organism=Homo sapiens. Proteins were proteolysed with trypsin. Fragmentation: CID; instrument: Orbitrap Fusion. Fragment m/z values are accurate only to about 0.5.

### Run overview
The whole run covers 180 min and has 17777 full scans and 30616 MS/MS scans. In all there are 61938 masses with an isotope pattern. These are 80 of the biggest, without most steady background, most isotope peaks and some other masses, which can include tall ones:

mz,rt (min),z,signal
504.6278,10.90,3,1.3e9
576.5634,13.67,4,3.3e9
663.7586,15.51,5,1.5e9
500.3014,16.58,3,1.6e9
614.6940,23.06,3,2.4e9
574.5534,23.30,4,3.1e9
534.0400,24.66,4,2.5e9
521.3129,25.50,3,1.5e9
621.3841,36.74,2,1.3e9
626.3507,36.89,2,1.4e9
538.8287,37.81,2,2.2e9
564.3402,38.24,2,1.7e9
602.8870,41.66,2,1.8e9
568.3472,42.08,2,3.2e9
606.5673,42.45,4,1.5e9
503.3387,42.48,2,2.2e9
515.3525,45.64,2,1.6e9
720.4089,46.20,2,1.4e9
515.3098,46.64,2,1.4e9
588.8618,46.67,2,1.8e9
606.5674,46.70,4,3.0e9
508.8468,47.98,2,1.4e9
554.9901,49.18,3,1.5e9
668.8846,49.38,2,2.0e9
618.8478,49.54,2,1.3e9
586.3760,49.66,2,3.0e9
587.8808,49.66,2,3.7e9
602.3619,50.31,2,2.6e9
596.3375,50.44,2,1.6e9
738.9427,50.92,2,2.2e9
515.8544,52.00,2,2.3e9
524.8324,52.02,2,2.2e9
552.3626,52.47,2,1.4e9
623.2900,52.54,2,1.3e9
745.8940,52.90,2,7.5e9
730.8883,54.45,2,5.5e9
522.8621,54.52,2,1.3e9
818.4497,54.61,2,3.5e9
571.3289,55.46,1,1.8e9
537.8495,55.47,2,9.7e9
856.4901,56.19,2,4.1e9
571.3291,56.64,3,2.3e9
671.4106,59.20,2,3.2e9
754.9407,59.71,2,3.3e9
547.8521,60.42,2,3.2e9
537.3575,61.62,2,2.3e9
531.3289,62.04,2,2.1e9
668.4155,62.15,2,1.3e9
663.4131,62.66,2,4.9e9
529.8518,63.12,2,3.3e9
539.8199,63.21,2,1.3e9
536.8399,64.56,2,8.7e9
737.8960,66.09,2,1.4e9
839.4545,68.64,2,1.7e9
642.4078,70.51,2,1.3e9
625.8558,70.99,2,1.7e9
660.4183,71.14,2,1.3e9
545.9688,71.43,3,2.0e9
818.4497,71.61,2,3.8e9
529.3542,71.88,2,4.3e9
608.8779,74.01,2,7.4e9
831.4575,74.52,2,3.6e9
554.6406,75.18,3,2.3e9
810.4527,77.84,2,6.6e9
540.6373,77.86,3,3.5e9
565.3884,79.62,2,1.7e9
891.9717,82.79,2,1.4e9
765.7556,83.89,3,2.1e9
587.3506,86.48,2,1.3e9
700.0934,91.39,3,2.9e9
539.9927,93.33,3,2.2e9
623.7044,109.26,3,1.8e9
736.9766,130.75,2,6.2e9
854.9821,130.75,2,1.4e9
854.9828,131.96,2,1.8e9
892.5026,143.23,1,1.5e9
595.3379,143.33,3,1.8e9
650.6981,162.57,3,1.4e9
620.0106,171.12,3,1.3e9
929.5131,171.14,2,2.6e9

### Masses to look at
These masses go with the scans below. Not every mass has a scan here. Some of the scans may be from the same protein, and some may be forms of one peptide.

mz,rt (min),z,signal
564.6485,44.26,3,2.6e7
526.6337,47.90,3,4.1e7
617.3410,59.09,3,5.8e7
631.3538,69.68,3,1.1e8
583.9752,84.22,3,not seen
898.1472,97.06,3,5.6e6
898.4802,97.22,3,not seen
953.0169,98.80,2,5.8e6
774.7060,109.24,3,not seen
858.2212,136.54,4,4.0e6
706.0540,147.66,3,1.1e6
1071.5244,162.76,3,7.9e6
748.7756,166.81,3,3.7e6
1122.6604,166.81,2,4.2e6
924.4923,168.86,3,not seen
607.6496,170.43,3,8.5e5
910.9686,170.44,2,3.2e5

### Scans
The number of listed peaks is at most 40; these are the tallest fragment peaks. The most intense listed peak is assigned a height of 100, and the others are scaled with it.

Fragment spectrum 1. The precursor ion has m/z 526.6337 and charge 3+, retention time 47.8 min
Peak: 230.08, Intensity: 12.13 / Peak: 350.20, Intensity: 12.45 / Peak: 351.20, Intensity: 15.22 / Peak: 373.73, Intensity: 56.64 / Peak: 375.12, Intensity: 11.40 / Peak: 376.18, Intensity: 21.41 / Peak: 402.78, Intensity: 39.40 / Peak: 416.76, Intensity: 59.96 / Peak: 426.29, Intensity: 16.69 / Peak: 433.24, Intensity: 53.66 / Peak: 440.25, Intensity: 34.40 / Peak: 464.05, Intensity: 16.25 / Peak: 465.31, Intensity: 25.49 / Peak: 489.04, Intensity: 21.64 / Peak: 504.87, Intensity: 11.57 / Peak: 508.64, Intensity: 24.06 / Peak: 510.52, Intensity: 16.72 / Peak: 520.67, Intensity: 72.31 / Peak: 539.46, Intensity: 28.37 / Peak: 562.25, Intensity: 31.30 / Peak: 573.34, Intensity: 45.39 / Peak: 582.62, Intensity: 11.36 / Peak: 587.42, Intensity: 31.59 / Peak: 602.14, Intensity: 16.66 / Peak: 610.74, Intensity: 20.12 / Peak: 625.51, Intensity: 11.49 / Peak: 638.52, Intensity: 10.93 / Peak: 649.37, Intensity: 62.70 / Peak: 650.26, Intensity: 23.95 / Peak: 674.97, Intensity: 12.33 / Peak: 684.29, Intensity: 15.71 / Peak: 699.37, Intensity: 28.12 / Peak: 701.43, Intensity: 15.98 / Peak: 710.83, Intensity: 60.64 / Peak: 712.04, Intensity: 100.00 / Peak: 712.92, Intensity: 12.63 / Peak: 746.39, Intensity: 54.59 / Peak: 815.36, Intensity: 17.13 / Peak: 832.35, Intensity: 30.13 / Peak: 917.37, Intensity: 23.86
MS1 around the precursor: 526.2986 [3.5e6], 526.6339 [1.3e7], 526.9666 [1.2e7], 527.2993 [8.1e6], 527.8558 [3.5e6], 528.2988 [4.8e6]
Call: (+229.16)-RPAFMPSEGK(+229.16)
P(correct): 0.99
Protein: Alpha-actinin-4 (ACTN4, O43707) (or a close relative)
Peaks accounted for: 351.20 b4^2, 373.73 y5^2, 376.18 y1, 416.76 b5^2, 433.24 y2, 465.31 b6^2 or b2-H2O, 508.64 b7^2, 520.67 prec-H2O^3, 562.25 y3, 573.34 b8^2, 602.14 b9^2, 649.37 y4, 650.26 y4 13C, 684.29 b4-NH3, 701.43 b4, 746.39 y5, 815.36 b5-NH3, 832.35 b5

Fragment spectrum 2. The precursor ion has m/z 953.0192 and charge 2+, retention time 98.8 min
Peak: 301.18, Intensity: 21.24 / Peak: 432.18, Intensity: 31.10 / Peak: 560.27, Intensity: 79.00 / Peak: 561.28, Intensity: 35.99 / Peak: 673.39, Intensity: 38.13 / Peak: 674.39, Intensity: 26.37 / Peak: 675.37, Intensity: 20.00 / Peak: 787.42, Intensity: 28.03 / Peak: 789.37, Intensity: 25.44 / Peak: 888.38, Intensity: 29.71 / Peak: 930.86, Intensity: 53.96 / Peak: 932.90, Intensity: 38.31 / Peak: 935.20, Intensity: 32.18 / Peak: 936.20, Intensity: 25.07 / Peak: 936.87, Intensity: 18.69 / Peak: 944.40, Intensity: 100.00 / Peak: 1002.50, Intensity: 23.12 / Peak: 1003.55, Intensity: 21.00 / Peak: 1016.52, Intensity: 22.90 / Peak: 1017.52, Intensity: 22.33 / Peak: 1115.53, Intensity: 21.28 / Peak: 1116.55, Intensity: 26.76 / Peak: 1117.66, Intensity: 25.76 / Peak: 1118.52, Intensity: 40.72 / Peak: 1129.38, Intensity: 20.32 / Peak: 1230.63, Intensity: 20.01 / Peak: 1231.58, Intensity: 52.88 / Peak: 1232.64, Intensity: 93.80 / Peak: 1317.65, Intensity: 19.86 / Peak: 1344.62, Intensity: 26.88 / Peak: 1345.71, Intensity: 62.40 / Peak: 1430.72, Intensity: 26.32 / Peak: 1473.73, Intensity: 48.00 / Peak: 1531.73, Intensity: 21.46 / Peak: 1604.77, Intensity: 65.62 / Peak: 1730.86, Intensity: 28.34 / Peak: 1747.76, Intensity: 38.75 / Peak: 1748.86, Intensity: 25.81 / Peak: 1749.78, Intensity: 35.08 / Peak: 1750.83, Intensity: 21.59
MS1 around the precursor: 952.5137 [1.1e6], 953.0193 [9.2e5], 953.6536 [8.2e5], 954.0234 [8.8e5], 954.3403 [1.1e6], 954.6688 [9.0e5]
Call: none found

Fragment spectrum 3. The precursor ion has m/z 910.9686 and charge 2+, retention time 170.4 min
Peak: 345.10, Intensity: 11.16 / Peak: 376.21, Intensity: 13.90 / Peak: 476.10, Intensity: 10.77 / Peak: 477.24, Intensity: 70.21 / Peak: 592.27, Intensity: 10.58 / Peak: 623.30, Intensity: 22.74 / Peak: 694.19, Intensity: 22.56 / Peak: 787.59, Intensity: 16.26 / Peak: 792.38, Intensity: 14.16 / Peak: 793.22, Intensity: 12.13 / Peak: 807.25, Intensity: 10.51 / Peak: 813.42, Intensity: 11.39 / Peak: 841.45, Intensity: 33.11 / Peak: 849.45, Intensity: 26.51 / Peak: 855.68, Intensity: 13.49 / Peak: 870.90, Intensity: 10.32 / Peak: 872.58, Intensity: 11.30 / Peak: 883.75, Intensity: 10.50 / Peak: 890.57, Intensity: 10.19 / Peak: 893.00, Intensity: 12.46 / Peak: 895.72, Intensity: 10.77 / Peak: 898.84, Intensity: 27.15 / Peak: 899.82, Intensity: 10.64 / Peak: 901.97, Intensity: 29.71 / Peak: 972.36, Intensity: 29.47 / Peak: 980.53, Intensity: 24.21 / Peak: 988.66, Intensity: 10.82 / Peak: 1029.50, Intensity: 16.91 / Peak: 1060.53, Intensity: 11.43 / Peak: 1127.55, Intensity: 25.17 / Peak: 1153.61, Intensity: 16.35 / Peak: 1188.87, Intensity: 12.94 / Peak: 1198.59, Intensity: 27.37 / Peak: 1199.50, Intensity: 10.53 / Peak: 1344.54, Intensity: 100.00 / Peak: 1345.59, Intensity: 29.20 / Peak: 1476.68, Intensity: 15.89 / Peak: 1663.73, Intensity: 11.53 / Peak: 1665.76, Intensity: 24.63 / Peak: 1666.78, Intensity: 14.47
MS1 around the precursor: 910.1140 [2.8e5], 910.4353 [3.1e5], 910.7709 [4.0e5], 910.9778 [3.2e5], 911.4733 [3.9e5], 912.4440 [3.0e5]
Call: (+229.16)-DMFAFMGSLDTK(+229.16)
P(correct): 0.99
Protein: BRISC and BRCA1-A complex member 1 (BABAM1, Q9NWV8)
Peaks accounted for: 345.10 b1, 376.21 y1, 476.10 b2, 477.24 y2, 592.27 y3, 623.30 b3, 694.19 b4, 792.38 y5, 813.42 a5, 841.45 b5, 849.45 y6, 901.97 prec-H2O^2, 972.36 b6, 980.53 y7, 1029.50 b7, 1127.55 y8, 1198.59 y9, 1199.50 y9 13C, 1344.54 b10, 1476.68 y11

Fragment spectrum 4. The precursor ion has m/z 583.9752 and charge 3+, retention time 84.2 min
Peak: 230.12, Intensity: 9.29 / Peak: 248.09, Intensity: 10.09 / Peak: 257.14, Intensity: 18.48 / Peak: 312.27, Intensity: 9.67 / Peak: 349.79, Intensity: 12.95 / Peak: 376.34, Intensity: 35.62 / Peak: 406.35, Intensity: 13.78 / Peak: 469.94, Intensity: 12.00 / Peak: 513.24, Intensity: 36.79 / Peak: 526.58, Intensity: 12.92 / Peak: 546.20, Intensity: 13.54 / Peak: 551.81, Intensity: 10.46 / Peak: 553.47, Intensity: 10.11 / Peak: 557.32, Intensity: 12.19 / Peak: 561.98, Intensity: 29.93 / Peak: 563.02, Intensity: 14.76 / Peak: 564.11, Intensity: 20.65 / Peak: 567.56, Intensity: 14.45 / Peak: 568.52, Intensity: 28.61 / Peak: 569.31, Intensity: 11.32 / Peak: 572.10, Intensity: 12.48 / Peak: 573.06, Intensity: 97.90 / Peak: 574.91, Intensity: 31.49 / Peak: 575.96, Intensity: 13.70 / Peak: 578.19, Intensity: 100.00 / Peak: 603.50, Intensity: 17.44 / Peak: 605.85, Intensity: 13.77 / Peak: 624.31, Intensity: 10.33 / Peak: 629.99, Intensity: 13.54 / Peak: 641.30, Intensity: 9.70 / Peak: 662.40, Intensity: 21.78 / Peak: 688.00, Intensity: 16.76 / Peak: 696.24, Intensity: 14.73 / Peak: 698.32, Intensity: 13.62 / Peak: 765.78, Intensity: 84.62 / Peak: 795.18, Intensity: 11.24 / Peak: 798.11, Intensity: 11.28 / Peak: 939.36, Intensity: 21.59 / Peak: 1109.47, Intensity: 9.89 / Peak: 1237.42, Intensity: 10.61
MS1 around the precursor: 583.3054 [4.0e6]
Call: (+229.16)-DMWYNLGQHK(+229.16)
P(correct): 0.99
Protein: Dedicator of cytokinesis protein 1 (DOCK1, Q14185)
Peaks accounted for: 257.14 y2^2, 349.79 y4^2, 376.34 y1, 406.35 y5^2, 513.24 y2, 526.58 b6^2, 546.20 b7-H2O^2, 578.19 prec-H2O^3, 624.31 y3-NH3, 641.30 y3, 662.40 b3, 688.00 b9^2, 698.32 y4, 939.36 b5, 1109.47 b7, 1237.42 b8

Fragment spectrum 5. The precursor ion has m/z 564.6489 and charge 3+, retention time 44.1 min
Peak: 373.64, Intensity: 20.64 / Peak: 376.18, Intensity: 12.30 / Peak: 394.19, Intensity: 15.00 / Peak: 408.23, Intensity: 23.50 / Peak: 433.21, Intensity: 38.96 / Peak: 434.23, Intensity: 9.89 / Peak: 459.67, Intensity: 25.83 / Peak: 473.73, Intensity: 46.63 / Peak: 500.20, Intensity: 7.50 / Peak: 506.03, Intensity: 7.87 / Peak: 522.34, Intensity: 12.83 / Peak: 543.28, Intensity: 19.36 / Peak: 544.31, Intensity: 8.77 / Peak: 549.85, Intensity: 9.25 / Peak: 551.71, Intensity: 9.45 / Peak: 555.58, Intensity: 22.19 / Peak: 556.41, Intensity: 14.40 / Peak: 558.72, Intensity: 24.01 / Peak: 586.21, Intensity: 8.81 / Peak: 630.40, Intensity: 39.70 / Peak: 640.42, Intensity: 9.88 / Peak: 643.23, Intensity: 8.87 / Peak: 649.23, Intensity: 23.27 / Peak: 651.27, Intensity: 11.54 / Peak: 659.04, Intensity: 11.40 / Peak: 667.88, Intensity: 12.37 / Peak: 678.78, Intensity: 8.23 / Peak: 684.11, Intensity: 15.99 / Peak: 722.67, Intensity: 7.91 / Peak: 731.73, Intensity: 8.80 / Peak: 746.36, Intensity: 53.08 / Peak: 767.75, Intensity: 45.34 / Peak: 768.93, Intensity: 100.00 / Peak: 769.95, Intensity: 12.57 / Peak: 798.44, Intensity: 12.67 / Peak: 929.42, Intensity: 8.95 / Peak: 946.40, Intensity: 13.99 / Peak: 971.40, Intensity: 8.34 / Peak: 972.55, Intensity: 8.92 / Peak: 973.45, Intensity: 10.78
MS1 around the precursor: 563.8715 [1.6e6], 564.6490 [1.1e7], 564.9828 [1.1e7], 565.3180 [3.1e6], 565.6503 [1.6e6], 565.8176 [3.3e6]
Relative to scan 1, this peptide measures about 114.05 Da heavier. Shared peaks include scan 1's y1, y2, y4, y5 and y5^2. Shifted by that mass, divided by the ion's charge: scan 1's b4^2 to 408.23 (b5^2 here), b5 to 946.40 (b6 here), b5^2 to 473.73 (b6^2 here), b8^2 to 630.40 (b9^2 here), b9^2 to 659.04 (b10^2 here).
Call: (+229.16)-NRPAFMPSEGK(+229.16)
P(correct): 0.99
Protein: Alpha-actinin-4 (ACTN4, O43707) (or a close relative)
Peaks accounted for: 373.64 y5^2, 376.18 y1, 408.23 b5^2, 433.21 y2, 434.23 y2 13C, 473.73 b6^2, 500.20 b2, 522.34 b7^2, 558.72 prec-H2O^3, 630.40 b9^2, 649.23 y4, 651.27 b4-NH3, 659.04 b10^2, 746.36 y5, 946.40 b6

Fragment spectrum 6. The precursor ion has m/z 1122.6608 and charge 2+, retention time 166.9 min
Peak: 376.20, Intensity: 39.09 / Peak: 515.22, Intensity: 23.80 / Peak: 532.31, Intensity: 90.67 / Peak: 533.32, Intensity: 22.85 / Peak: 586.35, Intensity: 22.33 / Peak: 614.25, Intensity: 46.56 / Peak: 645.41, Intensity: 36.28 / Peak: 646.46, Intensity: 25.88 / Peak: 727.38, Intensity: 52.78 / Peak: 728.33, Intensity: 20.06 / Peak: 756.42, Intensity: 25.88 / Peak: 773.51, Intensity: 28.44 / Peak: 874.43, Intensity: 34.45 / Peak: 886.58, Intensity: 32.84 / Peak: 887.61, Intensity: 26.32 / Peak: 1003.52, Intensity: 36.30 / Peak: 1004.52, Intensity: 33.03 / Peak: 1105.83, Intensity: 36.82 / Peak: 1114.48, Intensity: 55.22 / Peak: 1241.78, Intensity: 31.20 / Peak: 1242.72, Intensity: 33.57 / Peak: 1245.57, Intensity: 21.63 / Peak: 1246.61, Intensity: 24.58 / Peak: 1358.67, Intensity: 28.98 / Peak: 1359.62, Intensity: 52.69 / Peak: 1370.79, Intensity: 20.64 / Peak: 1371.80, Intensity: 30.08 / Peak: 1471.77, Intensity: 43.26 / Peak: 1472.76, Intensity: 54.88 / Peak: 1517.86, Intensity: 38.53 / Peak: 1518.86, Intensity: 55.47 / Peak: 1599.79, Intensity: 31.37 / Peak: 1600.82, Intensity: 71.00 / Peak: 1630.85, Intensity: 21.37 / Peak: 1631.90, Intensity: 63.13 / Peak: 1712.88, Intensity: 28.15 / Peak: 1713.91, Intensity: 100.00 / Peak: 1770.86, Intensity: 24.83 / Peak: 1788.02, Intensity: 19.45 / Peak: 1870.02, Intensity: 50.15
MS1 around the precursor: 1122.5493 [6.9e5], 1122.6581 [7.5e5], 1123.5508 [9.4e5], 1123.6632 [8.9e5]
Call: (+229.16)-NNGVLFENQLLQIGVK(+229.16)
P(correct): 0.99
Protein: AP-2 complex subunit alpha-1 (AP2A1, O95782)
Peaks accounted for: 376.20 y1, 515.22 b3, 532.31 y3, 533.32 y3 13C, 586.35 a4, 614.25 b4, 645.41 y4, 727.38 b5, 728.33 b5 13C, 756.42 y5-NH3, 773.51 y5, 874.43 b6, 886.58 y6, 1003.52 b7, 1241.78 y9, 1245.57 b9, 1358.67 b10, 1370.79 y10, 1471.77 b11, 1517.86 y11, 1599.79 b12, 1630.85 y12, 1712.88 b13

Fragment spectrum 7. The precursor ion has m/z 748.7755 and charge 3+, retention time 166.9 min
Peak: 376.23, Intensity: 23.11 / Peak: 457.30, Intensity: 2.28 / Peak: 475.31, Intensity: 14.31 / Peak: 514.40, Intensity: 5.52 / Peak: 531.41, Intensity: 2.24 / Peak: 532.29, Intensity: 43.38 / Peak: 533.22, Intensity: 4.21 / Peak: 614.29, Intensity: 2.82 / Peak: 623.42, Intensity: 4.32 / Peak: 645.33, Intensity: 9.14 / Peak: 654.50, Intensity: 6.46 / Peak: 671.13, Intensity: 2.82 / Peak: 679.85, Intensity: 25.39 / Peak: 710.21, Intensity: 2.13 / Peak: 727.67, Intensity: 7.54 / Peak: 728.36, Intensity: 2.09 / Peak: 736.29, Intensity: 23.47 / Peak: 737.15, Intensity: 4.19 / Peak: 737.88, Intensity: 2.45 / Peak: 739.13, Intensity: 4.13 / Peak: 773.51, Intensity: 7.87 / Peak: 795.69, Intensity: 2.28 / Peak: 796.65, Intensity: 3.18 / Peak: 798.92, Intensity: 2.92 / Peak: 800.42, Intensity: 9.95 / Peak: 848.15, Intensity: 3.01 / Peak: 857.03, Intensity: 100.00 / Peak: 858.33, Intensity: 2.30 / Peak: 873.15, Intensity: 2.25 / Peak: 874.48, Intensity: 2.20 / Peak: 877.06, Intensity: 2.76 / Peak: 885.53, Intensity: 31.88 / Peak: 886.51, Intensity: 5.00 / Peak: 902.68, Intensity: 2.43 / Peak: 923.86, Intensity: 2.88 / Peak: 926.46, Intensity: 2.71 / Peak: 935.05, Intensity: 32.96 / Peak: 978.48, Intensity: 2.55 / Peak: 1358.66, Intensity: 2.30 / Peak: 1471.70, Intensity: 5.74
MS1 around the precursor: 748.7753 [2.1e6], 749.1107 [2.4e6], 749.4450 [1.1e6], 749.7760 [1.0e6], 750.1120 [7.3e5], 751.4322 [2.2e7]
The same neutral mass as scan 6, in a different charge state and at about the same time. Shared peaks include that scan's b4, b6, b10, b11, y1, y3, y4 and y5.
Call: (+229.16)-NNGVLFENQLLQIGVK(+229.16)
P(correct): 0.99
Protein: AP-2 complex subunit alpha-1 (AP2A1, O95782)
Peaks accounted for: 376.23 y1, 457.30 y2-H2O, 475.31 y2, 532.29 y3, 533.22 y3 13C, 614.29 b4, 623.42 b9^2, 645.33 y4, 679.85 b10^2, 736.29 b11^2, 773.51 y5, 800.42 b12^2, 857.03 b13^2, 874.48 b6, 885.53 b14^2, 935.05 b15^2, 1358.66 b10, 1471.70 b11

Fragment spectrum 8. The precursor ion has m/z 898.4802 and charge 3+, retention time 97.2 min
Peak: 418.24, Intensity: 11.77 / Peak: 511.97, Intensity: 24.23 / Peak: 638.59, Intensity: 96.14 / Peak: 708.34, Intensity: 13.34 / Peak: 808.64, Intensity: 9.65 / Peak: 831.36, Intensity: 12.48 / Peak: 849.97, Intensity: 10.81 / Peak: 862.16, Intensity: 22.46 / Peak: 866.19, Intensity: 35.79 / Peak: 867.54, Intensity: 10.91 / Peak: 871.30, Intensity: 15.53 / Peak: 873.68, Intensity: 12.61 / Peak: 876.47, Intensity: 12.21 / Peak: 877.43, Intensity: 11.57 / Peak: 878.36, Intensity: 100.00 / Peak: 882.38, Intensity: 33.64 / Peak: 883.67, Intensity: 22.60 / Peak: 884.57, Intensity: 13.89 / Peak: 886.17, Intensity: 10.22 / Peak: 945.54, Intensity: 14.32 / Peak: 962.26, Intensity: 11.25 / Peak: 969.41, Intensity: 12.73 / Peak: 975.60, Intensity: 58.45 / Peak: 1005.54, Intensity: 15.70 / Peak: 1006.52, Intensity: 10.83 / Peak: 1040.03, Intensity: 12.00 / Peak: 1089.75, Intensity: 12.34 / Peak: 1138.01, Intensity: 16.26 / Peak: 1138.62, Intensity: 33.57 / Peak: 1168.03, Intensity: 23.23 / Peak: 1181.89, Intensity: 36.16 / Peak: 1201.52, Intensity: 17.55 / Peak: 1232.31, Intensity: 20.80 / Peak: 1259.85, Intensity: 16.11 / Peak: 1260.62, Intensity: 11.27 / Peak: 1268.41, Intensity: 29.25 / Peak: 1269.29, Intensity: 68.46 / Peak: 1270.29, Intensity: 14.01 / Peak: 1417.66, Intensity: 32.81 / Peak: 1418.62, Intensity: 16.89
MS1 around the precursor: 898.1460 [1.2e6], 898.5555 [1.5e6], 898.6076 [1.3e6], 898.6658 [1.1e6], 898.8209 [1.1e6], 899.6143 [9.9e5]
Call: (+229.16)-TSPC(+57.02)QSPTISEGPVPSLPIRPSR at M+1
P(correct): 0.85
Protein: Synaptojanin-1 (SYNJ1, O43426)
Peaks accounted for: 418.24 b2, 511.97 y9^2, 638.59 y12^2, 708.34 y6-NH3, 945.54 y18^2, 969.41 b7-H2O, 975.60 b17-H2O^2, 1005.54 y9-NH3, 1006.52 y9-NH3 13C, 1089.75 y20^2 or b19^2, 1138.01 y21^2, 1168.03 b20^2, 1181.89 y22^2, 1201.52 b9, 1259.85 b22^2, 1417.66 b11, 1418.62 b11 13C

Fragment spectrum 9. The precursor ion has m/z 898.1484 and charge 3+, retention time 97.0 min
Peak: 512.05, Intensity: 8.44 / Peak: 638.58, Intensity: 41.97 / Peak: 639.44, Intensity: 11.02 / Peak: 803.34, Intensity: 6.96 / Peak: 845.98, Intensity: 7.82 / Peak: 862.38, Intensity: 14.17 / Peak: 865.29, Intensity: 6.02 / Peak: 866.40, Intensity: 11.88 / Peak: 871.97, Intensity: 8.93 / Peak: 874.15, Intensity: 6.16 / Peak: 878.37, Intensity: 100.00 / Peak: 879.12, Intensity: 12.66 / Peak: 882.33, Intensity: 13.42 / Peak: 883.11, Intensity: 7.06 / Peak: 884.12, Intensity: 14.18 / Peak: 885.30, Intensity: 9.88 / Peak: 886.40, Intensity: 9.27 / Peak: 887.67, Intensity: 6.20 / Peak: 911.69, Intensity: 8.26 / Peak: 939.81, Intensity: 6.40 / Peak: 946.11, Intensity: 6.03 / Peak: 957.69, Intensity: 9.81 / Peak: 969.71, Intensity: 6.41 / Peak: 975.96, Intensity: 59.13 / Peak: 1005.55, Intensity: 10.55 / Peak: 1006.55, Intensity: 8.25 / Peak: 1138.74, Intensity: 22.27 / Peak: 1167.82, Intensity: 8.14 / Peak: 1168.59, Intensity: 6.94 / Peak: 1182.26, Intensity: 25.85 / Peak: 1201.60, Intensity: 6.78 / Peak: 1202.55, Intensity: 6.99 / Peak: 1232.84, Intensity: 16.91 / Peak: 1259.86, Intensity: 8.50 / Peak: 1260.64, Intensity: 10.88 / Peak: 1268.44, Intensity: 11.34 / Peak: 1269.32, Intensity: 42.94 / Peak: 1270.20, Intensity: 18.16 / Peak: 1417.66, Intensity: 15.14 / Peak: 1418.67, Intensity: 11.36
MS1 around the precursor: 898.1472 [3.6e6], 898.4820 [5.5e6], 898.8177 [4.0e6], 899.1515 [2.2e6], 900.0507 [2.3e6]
Call: (+229.16)-TSPC(+57.02)QSPTISEGPVPSLPIRPSR
P(correct): 0.90
Protein: Synaptojanin-1 (SYNJ1, O43426)
Peaks accounted for: 512.05 y9^2, 638.58 y12^2, 803.34 b5, 862.38 a6, 975.96 b17-H2O^2, 1005.55 y9-NH3, 1006.55 y9-NH3 13C, 1167.82 b20^2, 1201.60 b9, 1259.86 b22^2, 1260.64 a10, 1417.66 b11, 1418.67 b11 13C

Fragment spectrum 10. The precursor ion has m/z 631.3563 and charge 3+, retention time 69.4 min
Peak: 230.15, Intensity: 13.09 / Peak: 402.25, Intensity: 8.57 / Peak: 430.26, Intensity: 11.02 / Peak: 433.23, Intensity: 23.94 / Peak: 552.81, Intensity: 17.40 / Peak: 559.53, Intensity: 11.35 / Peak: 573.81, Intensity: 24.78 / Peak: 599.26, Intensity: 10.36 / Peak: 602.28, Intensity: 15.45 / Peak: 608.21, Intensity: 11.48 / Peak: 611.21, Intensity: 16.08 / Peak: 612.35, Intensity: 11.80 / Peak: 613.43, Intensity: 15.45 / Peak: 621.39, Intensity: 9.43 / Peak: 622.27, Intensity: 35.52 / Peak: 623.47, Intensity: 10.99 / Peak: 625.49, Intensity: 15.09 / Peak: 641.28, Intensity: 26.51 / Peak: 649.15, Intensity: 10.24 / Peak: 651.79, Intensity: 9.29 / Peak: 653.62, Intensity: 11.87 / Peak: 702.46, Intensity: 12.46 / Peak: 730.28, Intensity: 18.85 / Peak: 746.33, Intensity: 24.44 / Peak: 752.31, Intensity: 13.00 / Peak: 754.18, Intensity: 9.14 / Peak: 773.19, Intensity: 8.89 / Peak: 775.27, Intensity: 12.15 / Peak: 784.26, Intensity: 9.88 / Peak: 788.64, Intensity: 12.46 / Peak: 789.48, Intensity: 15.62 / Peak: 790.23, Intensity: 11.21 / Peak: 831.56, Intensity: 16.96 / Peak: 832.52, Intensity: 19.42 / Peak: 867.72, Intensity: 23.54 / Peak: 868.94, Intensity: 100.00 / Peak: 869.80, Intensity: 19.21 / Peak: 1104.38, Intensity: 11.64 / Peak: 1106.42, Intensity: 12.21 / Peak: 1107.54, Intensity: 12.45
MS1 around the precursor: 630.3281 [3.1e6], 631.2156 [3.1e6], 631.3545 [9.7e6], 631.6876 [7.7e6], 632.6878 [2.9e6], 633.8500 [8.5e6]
Relative to scan 5, this peptide measures about 200.12 Da heavier. The peaks in common include scan 5's y2, y4 and y5. Moved by the same mass, divided by the ion's charge: that scan's b6^2 to 573.81 (b8^2 here), b7^2 to 622.27 (b9^2 here), b9^2 to 730.28 (b11^2 here).
Call: (+229.16)-LSNRPAFMPSEGK(+229.16)
P(correct): 0.55
Next best: (+229.16)-ISNRPAFMPSEGK(+229.16) 0.35
I/L variants: identical fragment masses.
Protein: Alpha-actinin-4 (ACTN4, O43707) (or a close relative)
Peaks accounted for, assuming the first: 402.25 a2, 430.26 b2, 433.23 y2, 573.81 b8^2, 613.43 b9-H2O^2, 622.27 b9^2, 625.49 prec-H2O^3, 649.15 y4, 730.28 b11^2, 746.33 y5, 775.27 y12^2

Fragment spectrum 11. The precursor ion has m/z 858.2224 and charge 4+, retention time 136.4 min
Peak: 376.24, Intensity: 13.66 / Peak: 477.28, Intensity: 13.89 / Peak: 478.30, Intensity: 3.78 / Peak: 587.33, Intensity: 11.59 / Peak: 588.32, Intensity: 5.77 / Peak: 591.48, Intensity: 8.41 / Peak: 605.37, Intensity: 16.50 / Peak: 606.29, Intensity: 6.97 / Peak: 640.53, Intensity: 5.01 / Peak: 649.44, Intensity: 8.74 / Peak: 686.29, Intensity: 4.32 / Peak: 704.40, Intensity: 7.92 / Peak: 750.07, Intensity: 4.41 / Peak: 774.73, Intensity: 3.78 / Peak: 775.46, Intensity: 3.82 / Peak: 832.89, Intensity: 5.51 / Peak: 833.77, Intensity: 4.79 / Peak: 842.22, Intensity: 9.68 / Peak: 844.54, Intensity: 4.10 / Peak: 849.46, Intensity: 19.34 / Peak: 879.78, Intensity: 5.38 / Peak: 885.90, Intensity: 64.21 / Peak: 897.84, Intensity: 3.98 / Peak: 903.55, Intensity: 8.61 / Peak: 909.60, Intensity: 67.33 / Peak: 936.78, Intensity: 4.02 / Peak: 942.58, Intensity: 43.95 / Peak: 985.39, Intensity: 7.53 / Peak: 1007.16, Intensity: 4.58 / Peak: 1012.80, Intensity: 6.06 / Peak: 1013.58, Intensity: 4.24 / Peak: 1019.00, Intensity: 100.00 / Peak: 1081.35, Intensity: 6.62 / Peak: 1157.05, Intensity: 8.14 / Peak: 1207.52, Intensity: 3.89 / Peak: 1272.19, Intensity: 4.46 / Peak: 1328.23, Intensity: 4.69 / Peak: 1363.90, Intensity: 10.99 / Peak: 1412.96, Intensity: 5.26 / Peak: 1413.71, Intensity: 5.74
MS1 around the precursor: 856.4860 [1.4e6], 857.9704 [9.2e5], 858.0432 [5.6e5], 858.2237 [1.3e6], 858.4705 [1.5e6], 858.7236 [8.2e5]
Call: (+229.16)-TSVQFQNFSPTVVHPGDLQTQLAVQTK(+229.16) at M+1
P(correct): 0.50
Next best: (+229.16)-TSVQFQNFSPTVVHPGDLQ(+0.98)TQLAVQTK(+229.16) 0.10
Protein: AP-2 complex subunit alpha-1 (AP2A1, O95782), if the peptide is right
Peaks accounted for, assuming the first: 376.24 y1, 477.28 y2, 478.30 y2 13C, 587.33 y3-H2O, 591.48 b8^2, 605.37 y3, 606.29 y3 13C, 649.44 y16-H2O^3 or y16-NH3^3, 686.29 y4-H2O, 704.40 y4, 832.89 b13^2, 903.55 b6-NH3, 1081.35 y18^2, 1157.05 b19^2, 1412.96 b24^2

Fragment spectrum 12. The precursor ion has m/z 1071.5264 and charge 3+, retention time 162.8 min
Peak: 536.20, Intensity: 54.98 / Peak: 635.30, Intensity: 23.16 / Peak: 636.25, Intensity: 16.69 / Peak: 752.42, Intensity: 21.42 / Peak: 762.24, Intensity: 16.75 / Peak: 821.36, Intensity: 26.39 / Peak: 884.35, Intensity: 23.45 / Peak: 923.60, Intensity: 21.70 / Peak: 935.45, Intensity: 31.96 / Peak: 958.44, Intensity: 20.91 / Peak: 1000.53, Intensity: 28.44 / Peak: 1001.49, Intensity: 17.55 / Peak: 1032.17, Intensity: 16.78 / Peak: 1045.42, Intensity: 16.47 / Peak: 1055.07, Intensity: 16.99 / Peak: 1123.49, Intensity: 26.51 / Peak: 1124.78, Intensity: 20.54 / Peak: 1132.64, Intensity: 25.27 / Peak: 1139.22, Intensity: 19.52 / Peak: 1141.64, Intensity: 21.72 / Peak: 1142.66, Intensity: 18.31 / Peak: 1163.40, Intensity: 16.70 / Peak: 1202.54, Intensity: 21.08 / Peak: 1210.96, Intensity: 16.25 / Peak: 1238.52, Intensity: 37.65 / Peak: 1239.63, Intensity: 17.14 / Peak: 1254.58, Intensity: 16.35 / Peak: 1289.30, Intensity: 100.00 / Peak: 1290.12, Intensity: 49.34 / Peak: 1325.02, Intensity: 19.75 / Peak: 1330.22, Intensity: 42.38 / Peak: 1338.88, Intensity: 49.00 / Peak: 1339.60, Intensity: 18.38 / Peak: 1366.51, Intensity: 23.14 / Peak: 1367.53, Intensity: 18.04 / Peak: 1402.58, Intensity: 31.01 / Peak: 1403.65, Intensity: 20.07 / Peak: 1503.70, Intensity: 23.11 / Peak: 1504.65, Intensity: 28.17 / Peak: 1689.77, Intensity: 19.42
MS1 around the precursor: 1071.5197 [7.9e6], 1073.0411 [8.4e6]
Call: (+229.16)-VWQIQSC(+57.02)SALTGEGVQDGMNWVC(+57.02)K(+229.16) at M+1
P(correct): 0.45
Next best: (+229.16)-VWQIQSC(+57.02)SALTGEGVQ(+0.98)DGMNWVC(+57.02)K(+229.16) 0.35; (+229.16)-VWQIQ(+0.98)SC(+57.02)SALTGEGVQDGMNWVC(+57.02)K(+229.16) 0.10; (+229.16)-VWQ(+0.98)IQSC(+57.02)SALTGEGVQDGMNWVC(+57.02)K(+229.16) 0.05
The 1 Da shift has two readings: isotope or deamidation.
Protein: ADP-ribosylation factor-like protein 3 (ARL3, P36405)
Peaks accounted for, assuming the first: 536.20 y2, 635.30 y3, 752.42 b11^2, 762.24 y11^2, 821.36 y4, 884.35 b5, 923.60 b15^2, 935.45 y5, 1045.42 b17^2, 1123.49 y7, 1139.22 b19^2, 1238.52 y8, 1239.63 y8 13C, 1289.30 b21^2, 1338.88 b22^2, 1366.51 y9, 1367.53 y9 13C, 1402.58 b10, 1403.65 b10 13C, 1503.70 b11, 1504.65 y11-H2O, 1689.77 b13

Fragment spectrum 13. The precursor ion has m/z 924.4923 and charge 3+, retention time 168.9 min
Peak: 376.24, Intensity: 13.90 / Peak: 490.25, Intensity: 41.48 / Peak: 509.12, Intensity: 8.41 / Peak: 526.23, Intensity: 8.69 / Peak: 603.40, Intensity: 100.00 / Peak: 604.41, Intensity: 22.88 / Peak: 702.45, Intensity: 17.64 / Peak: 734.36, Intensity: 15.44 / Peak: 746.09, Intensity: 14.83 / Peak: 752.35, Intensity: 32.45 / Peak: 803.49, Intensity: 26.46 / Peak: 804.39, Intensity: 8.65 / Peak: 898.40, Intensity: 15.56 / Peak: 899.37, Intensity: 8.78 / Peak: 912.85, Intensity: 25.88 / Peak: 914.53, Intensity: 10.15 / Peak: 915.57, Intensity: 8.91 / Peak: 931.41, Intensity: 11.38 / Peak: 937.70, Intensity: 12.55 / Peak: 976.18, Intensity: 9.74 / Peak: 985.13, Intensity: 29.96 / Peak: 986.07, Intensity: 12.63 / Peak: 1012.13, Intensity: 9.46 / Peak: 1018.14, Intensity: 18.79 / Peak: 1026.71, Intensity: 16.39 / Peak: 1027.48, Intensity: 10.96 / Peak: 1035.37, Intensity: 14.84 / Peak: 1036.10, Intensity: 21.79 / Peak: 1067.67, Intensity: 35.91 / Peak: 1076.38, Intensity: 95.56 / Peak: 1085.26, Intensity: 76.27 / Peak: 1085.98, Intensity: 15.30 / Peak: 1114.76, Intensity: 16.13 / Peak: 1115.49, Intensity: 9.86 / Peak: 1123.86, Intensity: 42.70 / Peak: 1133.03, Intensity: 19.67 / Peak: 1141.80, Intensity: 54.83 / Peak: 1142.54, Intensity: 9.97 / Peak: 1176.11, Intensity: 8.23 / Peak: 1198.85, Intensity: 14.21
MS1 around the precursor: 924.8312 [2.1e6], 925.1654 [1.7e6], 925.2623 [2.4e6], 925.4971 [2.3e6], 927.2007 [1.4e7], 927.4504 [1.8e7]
Call: QHFIPFQPVAGENDFLQTVINK(+229.16)
P(correct): 0.90
Protein: Dedicator of cytokinesis protein 1 (DOCK1, Q14185)
Peaks accounted for: 376.24 y1, 490.25 y2, 526.23 b4, 603.40 y3, 604.41 y3 13C, 702.45 y4, 752.35 b6-H2O, 803.49 y5, 804.39 y5 13C, 898.40 b7, 899.37 b7 13C, 914.53 y6-NH3, 931.41 y6, 937.70 y15^2, 976.18 b17-H2O^2, 985.13 b17^2, 1026.71 b18-H2O^2 or y7-H2O, 1035.37 b18^2, 1085.26 b19^2, 1114.76 y18-H2O^2, 1123.86 y18^2, 1133.03 b20-NH3^2 or b20-H2O^2, 1141.80 b20^2, 1198.85 b21^2

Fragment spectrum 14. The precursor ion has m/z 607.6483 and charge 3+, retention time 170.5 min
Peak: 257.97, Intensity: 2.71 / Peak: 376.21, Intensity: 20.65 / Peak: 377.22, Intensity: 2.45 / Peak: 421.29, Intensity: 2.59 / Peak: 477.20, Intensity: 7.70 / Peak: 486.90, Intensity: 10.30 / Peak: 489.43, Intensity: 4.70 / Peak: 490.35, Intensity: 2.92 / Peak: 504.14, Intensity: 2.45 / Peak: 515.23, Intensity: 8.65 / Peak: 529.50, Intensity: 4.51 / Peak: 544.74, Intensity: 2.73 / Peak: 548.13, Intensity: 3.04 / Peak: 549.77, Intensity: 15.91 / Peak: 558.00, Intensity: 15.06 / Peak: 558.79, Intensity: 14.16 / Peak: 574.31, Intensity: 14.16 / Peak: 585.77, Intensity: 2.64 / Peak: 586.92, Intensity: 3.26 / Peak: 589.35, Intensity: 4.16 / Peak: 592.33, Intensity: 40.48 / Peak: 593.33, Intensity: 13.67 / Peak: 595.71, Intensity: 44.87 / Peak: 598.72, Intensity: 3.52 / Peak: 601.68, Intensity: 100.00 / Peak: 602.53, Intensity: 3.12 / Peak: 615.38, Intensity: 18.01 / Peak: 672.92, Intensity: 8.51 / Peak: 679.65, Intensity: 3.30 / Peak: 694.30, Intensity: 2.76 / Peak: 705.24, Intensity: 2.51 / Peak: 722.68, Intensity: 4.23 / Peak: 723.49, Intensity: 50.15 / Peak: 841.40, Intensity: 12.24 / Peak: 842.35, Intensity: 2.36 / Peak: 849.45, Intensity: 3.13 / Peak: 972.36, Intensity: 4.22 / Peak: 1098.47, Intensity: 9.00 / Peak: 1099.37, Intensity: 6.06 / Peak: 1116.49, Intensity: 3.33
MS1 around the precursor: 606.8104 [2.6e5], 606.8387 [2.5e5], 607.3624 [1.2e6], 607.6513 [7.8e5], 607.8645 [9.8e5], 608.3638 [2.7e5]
The same neutral mass as scan 3, at another charge and at about the same time. The peaks in common include scan 3's b4, b5, b6, y1, y2, y3 and y6.
Call: (+229.16)-DMFAFMGSLDTK(+229.16)
P(correct): 0.99
Protein: BRISC and BRCA1-A complex member 1 (BABAM1, Q9NWV8)
Peaks accounted for: 376.21 y1, 377.22 y1 13C, 477.20 y2, 486.90 b6^2, 515.23 b7^2, 549.77 b8-H2O^2, 574.31 y3-H2O, 592.33 y3, 593.33 y3 13C, 601.68 prec-H2O^3, 615.38 b9^2, 672.92 b10^2, 694.30 b4, 723.49 b11^2, 841.40 b5, 842.35 b5 13C, 849.45 y6, 972.36 b6, 1098.47 b8-H2O, 1099.37 b8-H2O 13C, 1116.49 b8

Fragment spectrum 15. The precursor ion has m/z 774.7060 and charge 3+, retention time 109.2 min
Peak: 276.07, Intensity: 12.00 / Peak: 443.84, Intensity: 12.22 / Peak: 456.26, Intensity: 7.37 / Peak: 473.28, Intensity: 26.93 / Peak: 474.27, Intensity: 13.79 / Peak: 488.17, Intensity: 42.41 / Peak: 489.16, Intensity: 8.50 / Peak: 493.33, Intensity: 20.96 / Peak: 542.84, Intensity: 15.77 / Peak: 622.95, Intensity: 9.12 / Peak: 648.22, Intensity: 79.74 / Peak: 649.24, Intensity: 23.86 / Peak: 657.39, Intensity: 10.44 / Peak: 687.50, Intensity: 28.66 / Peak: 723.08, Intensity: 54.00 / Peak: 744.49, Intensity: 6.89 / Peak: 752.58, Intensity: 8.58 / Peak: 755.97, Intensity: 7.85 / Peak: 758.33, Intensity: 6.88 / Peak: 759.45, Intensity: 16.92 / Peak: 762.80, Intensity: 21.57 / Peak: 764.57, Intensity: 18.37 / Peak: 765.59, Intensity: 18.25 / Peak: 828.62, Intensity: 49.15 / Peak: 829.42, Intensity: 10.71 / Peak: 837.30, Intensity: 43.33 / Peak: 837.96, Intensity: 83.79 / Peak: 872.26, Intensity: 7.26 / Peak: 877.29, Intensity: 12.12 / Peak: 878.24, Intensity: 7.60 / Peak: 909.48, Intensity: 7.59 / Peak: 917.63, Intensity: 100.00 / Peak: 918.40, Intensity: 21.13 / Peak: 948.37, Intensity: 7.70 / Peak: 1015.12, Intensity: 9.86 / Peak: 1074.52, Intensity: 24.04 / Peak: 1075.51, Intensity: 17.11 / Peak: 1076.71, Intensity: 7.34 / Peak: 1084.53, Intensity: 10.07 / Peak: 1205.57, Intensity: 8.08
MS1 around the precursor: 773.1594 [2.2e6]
Call: (+229.16)-HFIMQVVC(+57.02)EATQC(+57.02)PDTR at M+1
P(correct): 0.90
Protein: Importin subunit beta-1 (KPNB1, Q14974)
Peaks accounted for: 276.07 y2, 443.84 b5^2, 488.17 y4, 489.16 y4 13C, 493.33 b6^2, 542.84 b7^2, 622.95 b8^2, 648.22 y5, 649.24 y5 13C, 687.50 b9^2, 723.08 b10^2, 764.57 b11-H2O^2, 828.62 b12-H2O^2, 837.30 b12^2, 877.29 y7, 878.24 y7 13C, 917.63 b13^2, 948.37 y8, 1084.53 b7

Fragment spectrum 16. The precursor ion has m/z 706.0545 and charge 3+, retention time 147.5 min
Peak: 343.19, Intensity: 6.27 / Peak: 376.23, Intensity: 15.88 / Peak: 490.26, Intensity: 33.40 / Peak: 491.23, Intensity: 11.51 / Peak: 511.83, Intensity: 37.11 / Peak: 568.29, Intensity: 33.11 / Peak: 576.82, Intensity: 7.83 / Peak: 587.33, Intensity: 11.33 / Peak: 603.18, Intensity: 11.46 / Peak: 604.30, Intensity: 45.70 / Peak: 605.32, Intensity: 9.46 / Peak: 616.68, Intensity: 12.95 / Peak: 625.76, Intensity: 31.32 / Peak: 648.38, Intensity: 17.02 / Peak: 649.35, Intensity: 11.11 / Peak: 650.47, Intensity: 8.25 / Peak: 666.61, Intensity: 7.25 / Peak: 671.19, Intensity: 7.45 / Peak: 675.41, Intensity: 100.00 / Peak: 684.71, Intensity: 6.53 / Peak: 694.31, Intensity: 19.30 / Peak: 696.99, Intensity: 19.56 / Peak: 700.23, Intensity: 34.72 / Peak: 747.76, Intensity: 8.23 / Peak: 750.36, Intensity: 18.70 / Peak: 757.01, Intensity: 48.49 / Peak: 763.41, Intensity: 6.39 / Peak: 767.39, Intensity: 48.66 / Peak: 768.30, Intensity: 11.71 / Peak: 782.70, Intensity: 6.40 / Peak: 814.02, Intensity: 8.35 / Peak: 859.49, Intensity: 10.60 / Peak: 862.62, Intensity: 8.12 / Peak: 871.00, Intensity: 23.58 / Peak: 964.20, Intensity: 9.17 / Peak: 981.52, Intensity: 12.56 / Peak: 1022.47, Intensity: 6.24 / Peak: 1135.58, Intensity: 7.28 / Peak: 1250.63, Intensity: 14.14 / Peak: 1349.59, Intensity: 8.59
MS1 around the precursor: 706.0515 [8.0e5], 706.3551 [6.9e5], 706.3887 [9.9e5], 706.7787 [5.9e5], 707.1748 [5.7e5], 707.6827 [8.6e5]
Call: (+229.16)-IFSAPNYLDVYNNK(+229.16)
P(correct): 0.99
Protein: Protein phosphatase 3 catalytic subunit alpha (PPP3CA, Q08209) (or a close relative)
Peaks accounted for: 343.19 b1, 376.23 y1, 490.26 y2 or b2, 511.83 b7^2, 568.29 b8^2, 587.33 y3-NH3, 604.30 y3, 605.32 y3 13C, 625.76 b9^2, 648.38 b4, 666.61 b10-H2O^2, 675.41 b10^2, 700.23 prec-H2O^3, 750.36 y4-NH3, 757.01 b11^2, 767.39 y4, 768.30 y4 13C, 814.02 y12^2 or b12^2, 859.49 b6, 871.00 b13^2, 981.52 y6, 1022.47 b7, 1135.58 b8, 1250.63 b9, 1349.59 b10

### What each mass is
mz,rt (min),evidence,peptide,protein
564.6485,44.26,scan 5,(+229.16)-NRPAFMPSEGK(+229.16),ACTN4 (or a close relative)
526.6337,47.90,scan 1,(+229.16)-RPAFMPSEGK(+229.16),ACTN4 (or a close relative)
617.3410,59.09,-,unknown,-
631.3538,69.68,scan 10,(+229.16)-LSNRPAFMPSEGK(+229.16) (I or L uncertain),ACTN4 (or a close relative)
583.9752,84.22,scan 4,(+229.16)-DMWYNLGQHK(+229.16),DOCK1
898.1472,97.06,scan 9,(+229.16)-TSPC(+57.02)QSPTISEGPVPSLPIRPSR,SYNJ1
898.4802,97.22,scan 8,(+229.16)-TSPC(+57.02)QSPTISEGPVPSLPIRPSR at M+1,SYNJ1
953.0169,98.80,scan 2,unknown,-
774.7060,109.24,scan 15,(+229.16)-HFIMQVVC(+57.02)EATQC(+57.02)PDTR at M+1,KPNB1
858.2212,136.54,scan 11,(+229.16)-TSVQFQNFSPTVVHPGDLQTQLAVQTK(+229.16) at M+1 (only a guess),"AP2A1, if the peptide is right"
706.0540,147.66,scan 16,(+229.16)-IFSAPNYLDVYNNK(+229.16),PPP3CA (or a close relative)
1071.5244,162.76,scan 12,(+229.16)-VWQIQSC(+57.02)SALTGEGVQDGMNWVC(+57.02)K(+229.16) at M+1 (uncertain),ARL3
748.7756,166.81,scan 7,(+229.16)-NNGVLFENQLLQIGVK(+229.16),AP2A1
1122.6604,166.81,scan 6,(+229.16)-NNGVLFENQLLQIGVK(+229.16),AP2A1
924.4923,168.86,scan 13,QHFIPFQPVAGENDFLQTVINK(+229.16),DOCK1
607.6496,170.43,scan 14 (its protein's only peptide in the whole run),(+229.16)-DMFAFMGSLDTK(+229.16),BABAM1 (rests on one peptide)
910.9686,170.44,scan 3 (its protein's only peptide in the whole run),(+229.16)-DMFAFMGSLDTK(+229.16),BABAM1 (rests on one peptide)

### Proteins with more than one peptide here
- Scans 1, 5 and 10: 3 peptides of Alpha-actinin-4 (ACTN4, O43707). These scans cover residues 366-378 of its 911 residues. Each could also come from a close relative.
- Scans 4 and 13: 2 peptides of Dedicator of cytokinesis protein 1 (DOCK1, Q14185). These scans cover residues 346-367 and 1068-1077 of its 1865 residues.